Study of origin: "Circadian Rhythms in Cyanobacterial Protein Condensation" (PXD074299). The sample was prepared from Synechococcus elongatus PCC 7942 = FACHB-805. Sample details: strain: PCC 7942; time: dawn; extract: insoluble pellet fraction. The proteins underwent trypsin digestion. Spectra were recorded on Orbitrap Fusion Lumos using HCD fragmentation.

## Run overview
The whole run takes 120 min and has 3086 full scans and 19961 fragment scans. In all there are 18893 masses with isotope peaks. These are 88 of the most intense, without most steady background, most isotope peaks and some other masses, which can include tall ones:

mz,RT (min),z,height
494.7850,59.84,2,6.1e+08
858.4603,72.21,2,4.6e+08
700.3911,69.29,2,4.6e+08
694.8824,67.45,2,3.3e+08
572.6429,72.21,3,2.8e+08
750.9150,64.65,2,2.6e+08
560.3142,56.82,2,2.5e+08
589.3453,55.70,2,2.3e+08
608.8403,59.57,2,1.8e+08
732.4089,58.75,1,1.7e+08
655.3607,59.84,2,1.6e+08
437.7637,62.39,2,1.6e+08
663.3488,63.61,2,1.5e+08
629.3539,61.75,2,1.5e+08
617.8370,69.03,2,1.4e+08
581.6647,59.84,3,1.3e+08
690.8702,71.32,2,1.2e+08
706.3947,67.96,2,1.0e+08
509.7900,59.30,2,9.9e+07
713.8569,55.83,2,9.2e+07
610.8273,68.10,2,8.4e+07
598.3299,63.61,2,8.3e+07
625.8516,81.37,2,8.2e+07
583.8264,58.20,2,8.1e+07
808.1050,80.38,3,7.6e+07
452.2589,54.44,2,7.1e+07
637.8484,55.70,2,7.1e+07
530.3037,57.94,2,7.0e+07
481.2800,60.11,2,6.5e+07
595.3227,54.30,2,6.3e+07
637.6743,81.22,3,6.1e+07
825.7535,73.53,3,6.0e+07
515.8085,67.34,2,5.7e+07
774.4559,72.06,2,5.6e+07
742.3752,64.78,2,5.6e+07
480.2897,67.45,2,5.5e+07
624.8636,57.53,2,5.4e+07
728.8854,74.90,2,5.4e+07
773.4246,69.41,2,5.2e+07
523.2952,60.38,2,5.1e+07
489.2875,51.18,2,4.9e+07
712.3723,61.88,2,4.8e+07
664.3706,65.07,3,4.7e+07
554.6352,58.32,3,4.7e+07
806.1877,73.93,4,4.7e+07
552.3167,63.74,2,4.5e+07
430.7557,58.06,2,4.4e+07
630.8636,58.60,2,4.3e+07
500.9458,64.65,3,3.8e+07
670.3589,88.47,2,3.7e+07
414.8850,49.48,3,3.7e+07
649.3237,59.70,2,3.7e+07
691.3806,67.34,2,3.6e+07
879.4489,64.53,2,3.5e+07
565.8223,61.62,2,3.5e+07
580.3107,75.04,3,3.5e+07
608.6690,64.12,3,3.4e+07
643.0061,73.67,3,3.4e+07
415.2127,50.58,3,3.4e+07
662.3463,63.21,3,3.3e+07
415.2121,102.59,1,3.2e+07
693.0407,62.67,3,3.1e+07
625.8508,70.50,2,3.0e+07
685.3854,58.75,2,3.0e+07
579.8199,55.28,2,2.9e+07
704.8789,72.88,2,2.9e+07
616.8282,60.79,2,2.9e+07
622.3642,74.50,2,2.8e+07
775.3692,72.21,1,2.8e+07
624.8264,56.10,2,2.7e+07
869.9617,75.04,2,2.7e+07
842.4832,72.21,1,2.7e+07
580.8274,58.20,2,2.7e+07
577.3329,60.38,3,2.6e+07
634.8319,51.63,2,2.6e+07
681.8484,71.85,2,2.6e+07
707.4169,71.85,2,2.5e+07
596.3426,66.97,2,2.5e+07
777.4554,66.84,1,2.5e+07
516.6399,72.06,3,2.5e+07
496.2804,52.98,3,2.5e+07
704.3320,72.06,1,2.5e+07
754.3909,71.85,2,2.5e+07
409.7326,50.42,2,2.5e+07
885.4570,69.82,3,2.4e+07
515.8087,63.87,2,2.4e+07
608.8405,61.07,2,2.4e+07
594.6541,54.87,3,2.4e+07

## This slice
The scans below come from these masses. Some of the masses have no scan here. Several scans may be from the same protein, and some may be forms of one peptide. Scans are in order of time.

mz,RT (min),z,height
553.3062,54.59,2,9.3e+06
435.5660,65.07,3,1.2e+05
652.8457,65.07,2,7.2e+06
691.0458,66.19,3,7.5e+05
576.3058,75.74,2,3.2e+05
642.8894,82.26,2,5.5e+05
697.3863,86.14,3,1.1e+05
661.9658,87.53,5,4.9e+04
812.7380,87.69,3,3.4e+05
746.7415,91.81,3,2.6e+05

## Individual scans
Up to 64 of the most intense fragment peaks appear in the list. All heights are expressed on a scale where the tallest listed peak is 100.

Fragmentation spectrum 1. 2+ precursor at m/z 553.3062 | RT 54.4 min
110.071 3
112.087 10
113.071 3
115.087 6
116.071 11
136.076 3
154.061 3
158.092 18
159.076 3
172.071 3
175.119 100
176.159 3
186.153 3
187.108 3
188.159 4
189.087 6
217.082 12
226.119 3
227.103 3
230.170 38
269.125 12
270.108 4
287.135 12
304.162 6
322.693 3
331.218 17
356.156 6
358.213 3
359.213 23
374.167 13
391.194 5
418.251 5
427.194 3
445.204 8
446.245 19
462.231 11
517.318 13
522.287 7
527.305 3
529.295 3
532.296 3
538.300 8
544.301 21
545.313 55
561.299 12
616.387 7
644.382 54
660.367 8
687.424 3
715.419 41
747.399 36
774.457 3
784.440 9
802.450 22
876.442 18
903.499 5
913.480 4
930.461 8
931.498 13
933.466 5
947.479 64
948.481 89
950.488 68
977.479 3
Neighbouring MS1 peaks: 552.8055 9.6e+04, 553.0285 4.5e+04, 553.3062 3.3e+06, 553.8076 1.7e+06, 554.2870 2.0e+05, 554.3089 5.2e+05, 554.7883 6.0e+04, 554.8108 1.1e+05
Interpretation: [TMT6plex]-ESVVASER
Match confidence: 99%
Ion assignments:
m/z 112.09: imm R-17
m/z 158.09: y_1-17
m/z 159.08: internal AS
m/z 175.12: y_1
m/z 187.11: internal SV
m/z 189.09: internal SE-28
m/z 217.08: internal SE
m/z 230.17: whole tag
m/z 287.14: y_2-17
m/z 304.16: y_2
m/z 331.22: a_1
m/z 359.21: b_1
m/z 374.17: y_3-17
m/z 391.19: y_3
m/z 418.25: a_2
m/z 445.20: y_4-17
m/z 446.25: b_2
m/z 462.23: y_4
m/z 517.32: a_3
m/z 527.31: b_3-18
m/z 544.30: p-18^2
m/z 545.31: b_3
m/z 561.30: y_5
m/z 616.39: a_4
m/z 644.38: b_4
m/z 660.37: y_6
m/z 687.42: a_5
m/z 715.42: b_5
m/z 747.40: y_7
m/z 774.46: a_6
m/z 784.44: b_6-18
m/z 802.45: b_6
m/z 903.50: a_7
m/z 913.48: b_7-18
m/z 931.50: b_7

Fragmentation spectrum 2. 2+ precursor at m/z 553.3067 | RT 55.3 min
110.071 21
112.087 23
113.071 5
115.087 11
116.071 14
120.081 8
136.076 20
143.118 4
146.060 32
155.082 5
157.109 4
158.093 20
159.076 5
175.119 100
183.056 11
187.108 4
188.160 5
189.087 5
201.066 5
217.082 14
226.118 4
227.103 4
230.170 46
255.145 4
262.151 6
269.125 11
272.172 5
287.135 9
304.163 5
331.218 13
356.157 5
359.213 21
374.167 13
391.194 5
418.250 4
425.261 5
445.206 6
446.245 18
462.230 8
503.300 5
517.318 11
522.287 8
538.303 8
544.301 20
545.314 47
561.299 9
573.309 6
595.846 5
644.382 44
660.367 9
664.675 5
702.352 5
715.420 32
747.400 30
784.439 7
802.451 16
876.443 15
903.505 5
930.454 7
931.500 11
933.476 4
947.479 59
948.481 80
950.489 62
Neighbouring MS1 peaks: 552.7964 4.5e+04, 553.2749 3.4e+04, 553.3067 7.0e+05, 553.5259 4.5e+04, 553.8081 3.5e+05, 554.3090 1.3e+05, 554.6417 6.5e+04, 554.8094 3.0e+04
The same precursor as scan 1. Recurring here: that scan's b_7, y_1, y_2, y_3, y_4, y_5, y_6 and y_7.
Interpretation: [TMT6plex]-ESVVASER
Match confidence: 99%
Ion assignments:
m/z 112.09: imm R-17
m/z 157.11: y_1-18
m/z 158.09: y_1-17
m/z 159.08: internal AS
m/z 175.12: y_1
m/z 187.11: internal SV
m/z 189.09: internal SE-28
m/z 217.08: internal SE
m/z 230.17: whole tag
m/z 287.14: y_2-17
m/z 304.16: y_2
m/z 331.22: a_1
m/z 359.21: b_1
m/z 374.17: y_3-17
m/z 391.19: y_3
m/z 418.25: a_2
m/z 445.21: y_4-17
m/z 446.25: b_2
m/z 462.23: y_4
m/z 517.32: a_3
m/z 544.30: p-18^2
m/z 545.31: b_3
m/z 561.30: y_5
m/z 644.38: b_4
m/z 660.37: y_6
m/z 715.42: b_5
m/z 747.40: y_7
m/z 784.44: b_6-18
m/z 802.45: b_6
m/z 903.51: a_7
m/z 931.50: b_7

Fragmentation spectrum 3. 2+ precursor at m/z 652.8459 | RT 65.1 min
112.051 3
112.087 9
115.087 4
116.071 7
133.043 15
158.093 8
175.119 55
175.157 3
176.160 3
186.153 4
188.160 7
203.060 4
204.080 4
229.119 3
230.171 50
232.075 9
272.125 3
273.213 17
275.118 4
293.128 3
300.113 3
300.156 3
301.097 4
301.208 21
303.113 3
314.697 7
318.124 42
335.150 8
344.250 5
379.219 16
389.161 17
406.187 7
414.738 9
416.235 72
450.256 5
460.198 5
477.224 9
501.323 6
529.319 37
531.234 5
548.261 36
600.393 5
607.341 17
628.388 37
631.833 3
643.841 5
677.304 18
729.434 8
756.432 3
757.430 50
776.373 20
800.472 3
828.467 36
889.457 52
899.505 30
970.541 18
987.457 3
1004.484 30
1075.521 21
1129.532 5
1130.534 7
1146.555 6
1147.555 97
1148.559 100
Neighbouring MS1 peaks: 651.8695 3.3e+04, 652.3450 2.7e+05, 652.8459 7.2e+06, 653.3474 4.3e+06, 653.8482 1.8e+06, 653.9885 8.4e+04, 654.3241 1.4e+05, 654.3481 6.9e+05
Interpretation: [TMT6plex]-ADLVEAAAC[Carbamidomethyl]R
Match confidence: 99%
Ion assignments:
m/z 112.09: imm R-17
m/z 133.04: imm C(cam)
m/z 158.09: y_1-17
m/z 175.12: y_1
m/z 204.08: internal AC[Carbamidomethyl]-28
m/z 229.12: internal DL
m/z 230.17: whole tag
m/z 232.08: internal AC[Carbamidomethyl]
m/z 272.13: internal EAA
m/z 273.21: a_1
m/z 300.16: internal VEA
m/z 301.21: b_1
m/z 303.11: internal AAC[Carbamidomethyl]
m/z 318.12: y_2-17
m/z 335.15: y_2
m/z 389.16: y_3-17
m/z 406.19: y_3
m/z 416.24: b_2
m/z 460.20: y_4-17
m/z 477.22: y_4
m/z 501.32: a_3
m/z 529.32: b_3
m/z 531.23: y_5-17
m/z 548.26: y_5
m/z 600.39: a_4
m/z 628.39: b_4
m/z 643.84: p-18^2
m/z 677.30: y_6
m/z 729.43: a_5
m/z 757.43: b_5
m/z 776.37: y_7
m/z 800.47: a_6
m/z 828.47: b_6
m/z 889.46: y_8
m/z 899.51: b_7
m/z 970.54: b_8
m/z 987.46: y_9-17
m/z 1004.48: y_9

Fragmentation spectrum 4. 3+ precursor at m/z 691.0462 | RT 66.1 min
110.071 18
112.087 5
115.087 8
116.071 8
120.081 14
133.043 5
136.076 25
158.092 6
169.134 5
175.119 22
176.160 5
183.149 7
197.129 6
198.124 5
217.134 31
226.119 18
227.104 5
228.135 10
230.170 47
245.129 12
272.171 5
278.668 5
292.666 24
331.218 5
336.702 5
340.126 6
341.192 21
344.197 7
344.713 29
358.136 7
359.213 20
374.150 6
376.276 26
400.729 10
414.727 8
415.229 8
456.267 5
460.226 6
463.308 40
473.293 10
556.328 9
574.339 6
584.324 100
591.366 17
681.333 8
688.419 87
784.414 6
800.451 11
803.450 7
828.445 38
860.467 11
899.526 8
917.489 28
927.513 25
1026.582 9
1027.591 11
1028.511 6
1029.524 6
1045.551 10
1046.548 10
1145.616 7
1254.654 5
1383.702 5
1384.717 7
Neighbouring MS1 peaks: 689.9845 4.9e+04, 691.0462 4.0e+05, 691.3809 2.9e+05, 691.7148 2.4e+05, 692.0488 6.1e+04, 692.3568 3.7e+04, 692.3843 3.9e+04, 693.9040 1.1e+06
Interpretation: [TMT6plex]-EPQPFVVQGGDPQSK[TMT6plex]
Match confidence: 99%
Ion assignments:
m/z 120.08: imm F
m/z 198.12: internal PQ-28
m/z 217.13: internal PF-28
m/z 226.12: internal PQ
m/z 228.14: internal VQ
m/z 230.17: whole tag
m/z 245.13: internal PF
m/z 331.22: a_1
m/z 344.20: internal PFV
m/z 344.71: y_4^2
m/z 358.14: internal QGGD
m/z 359.21: b_1
m/z 376.28: y_1
m/z 456.27: b_2
m/z 463.31: y_2
m/z 556.33: a_3
m/z 574.34: y_3-17
m/z 584.32: b_3
m/z 591.37: y_3
m/z 688.42: y_4
m/z 800.45: a_5
m/z 803.45: y_5
m/z 828.45: b_5
m/z 860.47: y_6
m/z 899.53: a_6
m/z 917.49: y_7
m/z 927.51: b_6
m/z 1026.58: b_7
m/z 1027.59: b_7+i
m/z 1045.55: y_8
m/z 1046.55: y_8+i
m/z 1383.70: b_11
m/z 1384.72: b_11+i

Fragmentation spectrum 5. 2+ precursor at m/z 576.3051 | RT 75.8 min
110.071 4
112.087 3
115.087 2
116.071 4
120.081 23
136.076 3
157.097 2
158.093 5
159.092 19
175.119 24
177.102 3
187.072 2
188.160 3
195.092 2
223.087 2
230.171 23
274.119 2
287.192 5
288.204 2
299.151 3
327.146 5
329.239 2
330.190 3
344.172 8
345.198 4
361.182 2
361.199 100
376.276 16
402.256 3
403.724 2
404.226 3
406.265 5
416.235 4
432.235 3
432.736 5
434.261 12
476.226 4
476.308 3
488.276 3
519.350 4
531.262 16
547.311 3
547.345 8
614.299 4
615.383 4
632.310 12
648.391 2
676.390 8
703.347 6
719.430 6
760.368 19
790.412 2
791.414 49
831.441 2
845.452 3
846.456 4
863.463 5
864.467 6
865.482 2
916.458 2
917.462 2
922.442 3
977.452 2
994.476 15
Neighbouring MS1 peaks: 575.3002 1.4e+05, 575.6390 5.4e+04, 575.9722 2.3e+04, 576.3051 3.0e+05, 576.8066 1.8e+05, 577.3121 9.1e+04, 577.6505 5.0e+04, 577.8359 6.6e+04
Interpretation: [TMT6plex]-GFIEDWR
Match confidence: 99%
Ion assignments:
m/z 112.09: imm R-17
m/z 120.08: imm F
m/z 158.09: y_1-17
m/z 159.09: imm W
m/z 175.12: y_1
m/z 230.17: whole tag
m/z 287.19: b_1
m/z 344.17: y_2-17
m/z 361.20: y_2
m/z 406.27: a_2
m/z 434.26: b_2
m/z 476.23: y_3
m/z 519.35: a_3
m/z 547.35: b_3
m/z 648.39: a_4
m/z 676.39: b_4
m/z 791.41: b_5

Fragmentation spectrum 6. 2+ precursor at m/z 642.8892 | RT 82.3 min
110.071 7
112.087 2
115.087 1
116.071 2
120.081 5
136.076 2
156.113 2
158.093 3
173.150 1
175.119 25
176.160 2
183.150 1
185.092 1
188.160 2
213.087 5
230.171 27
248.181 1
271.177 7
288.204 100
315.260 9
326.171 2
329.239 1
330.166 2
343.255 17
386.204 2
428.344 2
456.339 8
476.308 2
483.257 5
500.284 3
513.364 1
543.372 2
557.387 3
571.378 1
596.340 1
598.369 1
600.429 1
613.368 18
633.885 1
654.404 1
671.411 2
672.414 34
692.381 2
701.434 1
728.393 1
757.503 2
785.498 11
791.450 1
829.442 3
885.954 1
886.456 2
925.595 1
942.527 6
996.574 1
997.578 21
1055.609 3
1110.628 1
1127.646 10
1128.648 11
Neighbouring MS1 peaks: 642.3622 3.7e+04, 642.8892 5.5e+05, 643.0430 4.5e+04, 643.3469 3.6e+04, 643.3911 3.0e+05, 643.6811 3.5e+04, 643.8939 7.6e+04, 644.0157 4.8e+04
Interpretation: [TMT6plex]-LLTDLPDIR
Match confidence: 99%
Ion assignments:
m/z 112.09: imm R-17
m/z 158.09: y_1-17
m/z 175.12: y_1
m/z 185.09: internal PD-28
m/z 213.09: internal PD
m/z 230.17: whole tag
m/z 271.18: y_2-17
m/z 288.20: y_2
m/z 315.26: a_1
m/z 326.17: internal DLP
m/z 330.17: internal LTD
m/z 343.26: b_1
m/z 386.20: y_3-17
m/z 428.34: a_2
m/z 456.34: b_2
m/z 483.26: y_4-17
m/z 500.28: y_4
m/z 557.39: b_3
m/z 596.34: y_5-17
m/z 613.37: y_5
m/z 633.89: p-18^2
m/z 654.40: b_4-18
m/z 672.41: b_4
m/z 728.39: y_6
m/z 757.50: a_5
m/z 785.50: b_5
m/z 829.44: y_7
m/z 942.53: y_8
m/z 997.58: b_7

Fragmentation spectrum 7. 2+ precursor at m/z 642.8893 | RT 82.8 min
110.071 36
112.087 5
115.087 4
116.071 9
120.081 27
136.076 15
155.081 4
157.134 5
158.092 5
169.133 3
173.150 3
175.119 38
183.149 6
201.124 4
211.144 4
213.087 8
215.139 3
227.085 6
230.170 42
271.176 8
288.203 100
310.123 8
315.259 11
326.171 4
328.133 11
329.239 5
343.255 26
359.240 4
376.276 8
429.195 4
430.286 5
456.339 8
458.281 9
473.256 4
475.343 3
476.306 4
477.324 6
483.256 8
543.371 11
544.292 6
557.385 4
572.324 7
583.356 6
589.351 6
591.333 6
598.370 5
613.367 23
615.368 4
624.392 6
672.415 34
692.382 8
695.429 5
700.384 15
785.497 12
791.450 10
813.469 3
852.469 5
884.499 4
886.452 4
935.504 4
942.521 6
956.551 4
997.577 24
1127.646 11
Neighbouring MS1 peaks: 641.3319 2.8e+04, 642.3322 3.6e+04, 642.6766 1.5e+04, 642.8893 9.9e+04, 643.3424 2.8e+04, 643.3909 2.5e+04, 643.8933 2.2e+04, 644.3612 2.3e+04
The same precursor as scan 6. Recurring here: that scan's b_3, b_4, b_5, b_7, y_1, y_2, y_5 and y_8.
Interpretation: [TMT6plex]-LLTDLPDIR
Match confidence: 99%
Ion assignments:
m/z 112.09: imm R-17
m/z 158.09: y_1-17
m/z 175.12: y_1
m/z 183.15: internal LP-28
m/z 211.14: internal LP
m/z 213.09: internal PD
m/z 215.14: internal LT
m/z 230.17: whole tag
m/z 271.18: y_2-17
m/z 288.20: y_2
m/z 315.26: a_1
m/z 326.17: internal DLP
m/z 343.26: b_1
m/z 456.34: b_2
m/z 483.26: y_4-17
m/z 557.39: b_3
m/z 613.37: y_5
m/z 672.42: b_4
m/z 785.50: b_5
m/z 942.52: y_8
m/z 997.58: b_7

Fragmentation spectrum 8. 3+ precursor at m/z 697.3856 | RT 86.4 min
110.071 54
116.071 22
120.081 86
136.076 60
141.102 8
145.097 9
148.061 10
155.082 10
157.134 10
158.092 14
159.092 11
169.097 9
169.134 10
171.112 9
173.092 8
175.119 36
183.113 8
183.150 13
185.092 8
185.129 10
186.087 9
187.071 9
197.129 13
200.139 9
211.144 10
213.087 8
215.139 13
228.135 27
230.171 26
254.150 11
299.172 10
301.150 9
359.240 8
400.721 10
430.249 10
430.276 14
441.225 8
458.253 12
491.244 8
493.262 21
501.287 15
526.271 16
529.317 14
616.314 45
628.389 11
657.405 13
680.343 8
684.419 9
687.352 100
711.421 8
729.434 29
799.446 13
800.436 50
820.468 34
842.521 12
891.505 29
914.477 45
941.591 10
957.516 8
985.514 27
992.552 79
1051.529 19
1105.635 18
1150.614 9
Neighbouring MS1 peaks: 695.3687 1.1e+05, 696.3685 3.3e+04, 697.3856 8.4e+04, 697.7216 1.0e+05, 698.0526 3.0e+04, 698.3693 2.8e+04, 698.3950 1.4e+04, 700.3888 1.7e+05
Interpretation: [TMT6plex]-AEAN[Deamidated]ALNAITAYNLALAR
Match confidence: 99%
Ion assignments:
m/z 136.08: imm Y
m/z 145.10: internal TA-28
m/z 155.08: internal TA-18
m/z 157.13: internal AL-28
m/z 158.09: y_1-17
m/z 173.09: internal TA
m/z 175.12: y_1
m/z 185.13: internal AL
m/z 186.09: internal NA
m/z 187.07: internal AN[Deamidated]
m/z 197.13: internal IT-18
m/z 200.14: internal LN-28
m/z 215.14: internal IT
m/z 228.14: internal LN
m/z 230.17: whole tag
m/z 299.17: internal ALN
m/z 359.24: y_3
m/z 430.25: b_2
m/z 430.28: y_4
m/z 501.29: b_3
m/z 616.31: b_4
m/z 657.41: y_6
m/z 687.35: b_5
m/z 800.44: b_6
m/z 820.47: y_7
m/z 891.51: y_8
m/z 914.48: b_7
m/z 957.52: a_8
m/z 985.51: b_8
m/z 992.55: y_9
m/z 1105.64: y_10

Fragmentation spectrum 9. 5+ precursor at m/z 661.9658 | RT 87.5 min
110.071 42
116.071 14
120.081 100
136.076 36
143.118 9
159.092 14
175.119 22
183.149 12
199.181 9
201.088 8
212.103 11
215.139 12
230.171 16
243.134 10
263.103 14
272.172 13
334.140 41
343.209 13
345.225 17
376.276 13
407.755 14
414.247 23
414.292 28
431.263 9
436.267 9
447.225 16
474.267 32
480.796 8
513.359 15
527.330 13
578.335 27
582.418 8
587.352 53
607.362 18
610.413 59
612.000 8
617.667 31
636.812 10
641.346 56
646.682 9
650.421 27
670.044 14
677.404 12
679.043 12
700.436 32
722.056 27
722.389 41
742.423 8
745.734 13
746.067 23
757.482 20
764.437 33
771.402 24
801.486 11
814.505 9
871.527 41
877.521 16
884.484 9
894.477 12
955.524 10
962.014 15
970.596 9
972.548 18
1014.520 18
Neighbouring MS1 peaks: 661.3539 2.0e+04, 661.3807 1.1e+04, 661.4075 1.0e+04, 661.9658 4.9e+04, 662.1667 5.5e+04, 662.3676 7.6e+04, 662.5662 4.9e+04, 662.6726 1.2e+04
Interpretation: [TMT6plex]-VLAHPNVTVHWHTEAIEAVGNTLLEAVR
Match confidence: 99%
Ion assignments:
m/z 110.07: imm H
m/z 159.09: imm W
m/z 175.12: y_1
m/z 230.17: whole tag
m/z 345.23: y_3
m/z 431.26: b_6^2
m/z 474.27: y_4
m/z 480.80: b_7^2
m/z 513.36: b_3
m/z 587.35: y_5
m/z 617.67: b_14^3
m/z 641.35: b_15^3
m/z 650.42: b_4
m/z 679.04: b_16^3
m/z 700.44: y_6
m/z 722.06: b_17^3
m/z 722.39: b_17^3+i
m/z 742.42: b_11^2
m/z 745.73: b_18^3
m/z 746.07: b_18^3+i
m/z 801.49: y_7
m/z 972.55: y_9

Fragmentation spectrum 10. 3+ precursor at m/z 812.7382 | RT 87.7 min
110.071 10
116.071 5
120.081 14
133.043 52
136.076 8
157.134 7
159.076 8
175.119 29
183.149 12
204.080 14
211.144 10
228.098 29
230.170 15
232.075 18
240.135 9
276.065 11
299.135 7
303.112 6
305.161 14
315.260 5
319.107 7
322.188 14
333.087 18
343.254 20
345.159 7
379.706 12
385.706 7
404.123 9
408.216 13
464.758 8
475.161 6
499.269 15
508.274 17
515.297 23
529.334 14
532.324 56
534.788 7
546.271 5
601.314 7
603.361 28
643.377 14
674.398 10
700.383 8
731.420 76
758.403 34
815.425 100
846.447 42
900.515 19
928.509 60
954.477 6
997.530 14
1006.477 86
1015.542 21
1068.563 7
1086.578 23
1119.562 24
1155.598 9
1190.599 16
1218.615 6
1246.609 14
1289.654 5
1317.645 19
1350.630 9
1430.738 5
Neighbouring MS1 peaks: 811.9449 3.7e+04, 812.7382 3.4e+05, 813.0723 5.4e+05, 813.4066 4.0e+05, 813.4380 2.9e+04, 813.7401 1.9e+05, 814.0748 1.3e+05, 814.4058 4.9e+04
Interpretation: [TMT6plex]-LWNN[Deamidated]GISAC[Carbamidomethyl]AIC[Carbamidomethyl]DGAAPIFR
Match confidence: 98%
Ion assignments:
m/z 120.08: imm F
m/z 133.04: imm C(cam)
m/z 159.08: internal SA
m/z 175.12: y_1
m/z 183.15: internal PI-28
m/z 204.08: internal AC[Carbamidomethyl]-28
m/z 211.14: internal PI
m/z 230.17: whole tag
m/z 232.08: internal AC[Carbamidomethyl]
m/z 240.14: internal AAP
m/z 276.07: internal C[Carbamidomethyl]D
m/z 303.11: internal AC[Carbamidomethyl]A
m/z 305.16: y_2-17
m/z 315.26: a_1
m/z 319.11: internal SAC[Carbamidomethyl]
m/z 322.19: y_2
m/z 333.09: internal C[Carbamidomethyl]DG
m/z 343.25: b_1
m/z 345.16: internal C[Carbamidomethyl]AI
m/z 404.12: internal C[Carbamidomethyl]DGA
m/z 515.30: y_4-17
m/z 529.33: b_2
m/z 532.32: y_4
m/z 603.36: y_5
m/z 643.38: b_3
m/z 674.40: y_6
m/z 731.42: y_7
m/z 758.40: b_4
m/z 815.43: b_5
m/z 846.45: y_8
m/z 900.52: a_6
m/z 928.51: b_6
m/z 997.53: b_7-18
m/z 1006.48: y_9
m/z 1015.54: b_7
m/z 1068.56: b_8-18
m/z 1086.58: b_8
m/z 1119.56: y_10
m/z 1190.60: y_11
m/z 1218.62: p^2
m/z 1246.61: b_9
m/z 1289.65: a_10
m/z 1317.65: b_10
m/z 1350.63: y_12
m/z 1430.74: b_11

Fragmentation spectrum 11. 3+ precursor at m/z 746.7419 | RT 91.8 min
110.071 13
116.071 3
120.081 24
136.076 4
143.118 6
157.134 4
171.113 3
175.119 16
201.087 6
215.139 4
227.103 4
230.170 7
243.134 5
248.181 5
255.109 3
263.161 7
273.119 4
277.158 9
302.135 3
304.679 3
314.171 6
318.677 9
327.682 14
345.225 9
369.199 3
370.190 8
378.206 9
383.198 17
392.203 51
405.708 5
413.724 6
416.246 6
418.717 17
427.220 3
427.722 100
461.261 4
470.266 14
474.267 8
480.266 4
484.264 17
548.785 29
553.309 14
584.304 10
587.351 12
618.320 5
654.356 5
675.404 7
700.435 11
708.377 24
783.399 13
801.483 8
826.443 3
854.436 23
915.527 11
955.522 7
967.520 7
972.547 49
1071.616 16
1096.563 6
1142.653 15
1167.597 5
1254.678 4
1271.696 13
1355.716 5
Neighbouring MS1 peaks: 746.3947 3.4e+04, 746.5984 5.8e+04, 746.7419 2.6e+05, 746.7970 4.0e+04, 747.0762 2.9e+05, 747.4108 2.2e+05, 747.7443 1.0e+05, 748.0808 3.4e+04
Against scan 9, the neutral mass is about 1067.59 Da lighter. Shared peaks include that scan's y_1, y_3, y_4, y_5, y_6, y_7 and y_9.
Interpretation: [TMT6plex]-WHTEAIEAVGNTLLEAVR
Match confidence: 99%
Ion assignments:
m/z 110.07: imm H
m/z 143.12: internal AV-28
m/z 171.11: internal AV
m/z 175.12: y_1
m/z 201.09: internal EA
m/z 215.14: internal TL
m/z 230.17: whole tag
m/z 243.13: internal IE
m/z 255.11: internal GNT-18
m/z 273.12: internal GNT
m/z 277.16: b_2^2
m/z 302.14: internal TEA
m/z 314.17: internal EAI
m/z 318.68: b_3-18^2
m/z 327.68: b_3^2
m/z 345.23: y_3
m/z 383.20: b_4-18^2
m/z 392.20: b_4^2
m/z 416.25: b_1
m/z 418.72: b_5-18^2
m/z 427.72: b_5^2
m/z 474.27: y_4
m/z 484.26: b_6^2
m/z 548.79: b_7^2
m/z 553.31: b_2
m/z 584.30: b_8^2
m/z 587.35: y_5
m/z 654.36: b_3
m/z 700.44: y_6
m/z 783.40: b_4
m/z 801.48: y_7
m/z 826.44: b_13^2
m/z 854.44: b_5
m/z 915.53: y_8
m/z 955.52: y_9-17
m/z 967.52: b_6
m/z 972.55: y_9
m/z 1071.62: y_10
m/z 1096.56: b_7
m/z 1142.65: y_11
m/z 1167.60: b_8
m/z 1254.68: y_12-17
m/z 1271.70: y_12

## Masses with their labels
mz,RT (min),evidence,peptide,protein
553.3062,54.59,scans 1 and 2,[TMT6plex]-ESVVASER,Outer membrane efflux protein (Q31MC8)
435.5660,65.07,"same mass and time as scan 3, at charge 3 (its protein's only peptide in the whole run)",[TMT6plex]-ADLVEAAAC[Carbamidomethyl]R,Aluminum resistance protein-like (Q54763) (rests on one peptide)
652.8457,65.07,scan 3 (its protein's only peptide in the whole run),[TMT6plex]-ADLVEAAAC[Carbamidomethyl]R,Aluminum resistance protein-like (Q54763) (rests on one peptide)
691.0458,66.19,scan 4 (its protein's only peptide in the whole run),[TMT6plex]-EPQPFVVQGGDPQSK[TMT6plex],Peptidyl-prolyl cis-trans isomerase (Q31QI4) (rests on one peptide)
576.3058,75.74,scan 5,[TMT6plex]-GFIEDWR,coaX
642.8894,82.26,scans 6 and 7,[TMT6plex]-LLTDLPDIR,coaX
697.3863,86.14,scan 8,[TMT6plex]-AEAN[Deamidated]ALNAITAYNLALAR,Outer membrane efflux protein (Q31MC8)
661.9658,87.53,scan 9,[TMT6plex]-VLAHPNVTVHWHTEAIEAVGNTLLEAVR,Thioredoxin reductase (Q31QL4)
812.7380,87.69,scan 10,[TMT6plex]-LWNN[Deamidated]GISAC[Carbamidomethyl]AIC[Carbamidomethyl]DGAAPIFR,Thioredoxin reductase (Q31QL4)
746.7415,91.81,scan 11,[TMT6plex]-WHTEAIEAVGNTLLEAVR,Thioredoxin reductase (Q31QL4)

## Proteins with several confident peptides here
- Scans 1, 2 and 8: 2 peptides of Outer membrane efflux protein (Synpcc7942_1761, Q31MC8). These scans cover residues 284-291 and 543-560 of its 576 residues.
- Scans 5, 6 and 7: 2 peptides of Type III pantothenate kinase (coaX, Q31M81). These scans cover residues 190-196 and 217-225 of its 247 residues.
- Scans 9, 10 and 11: 3 peptides of Thioredoxin reductase (Synpcc7942_0623, Q31QL4). These scans cover residues 130-149 and 195-222 of its 459 residues.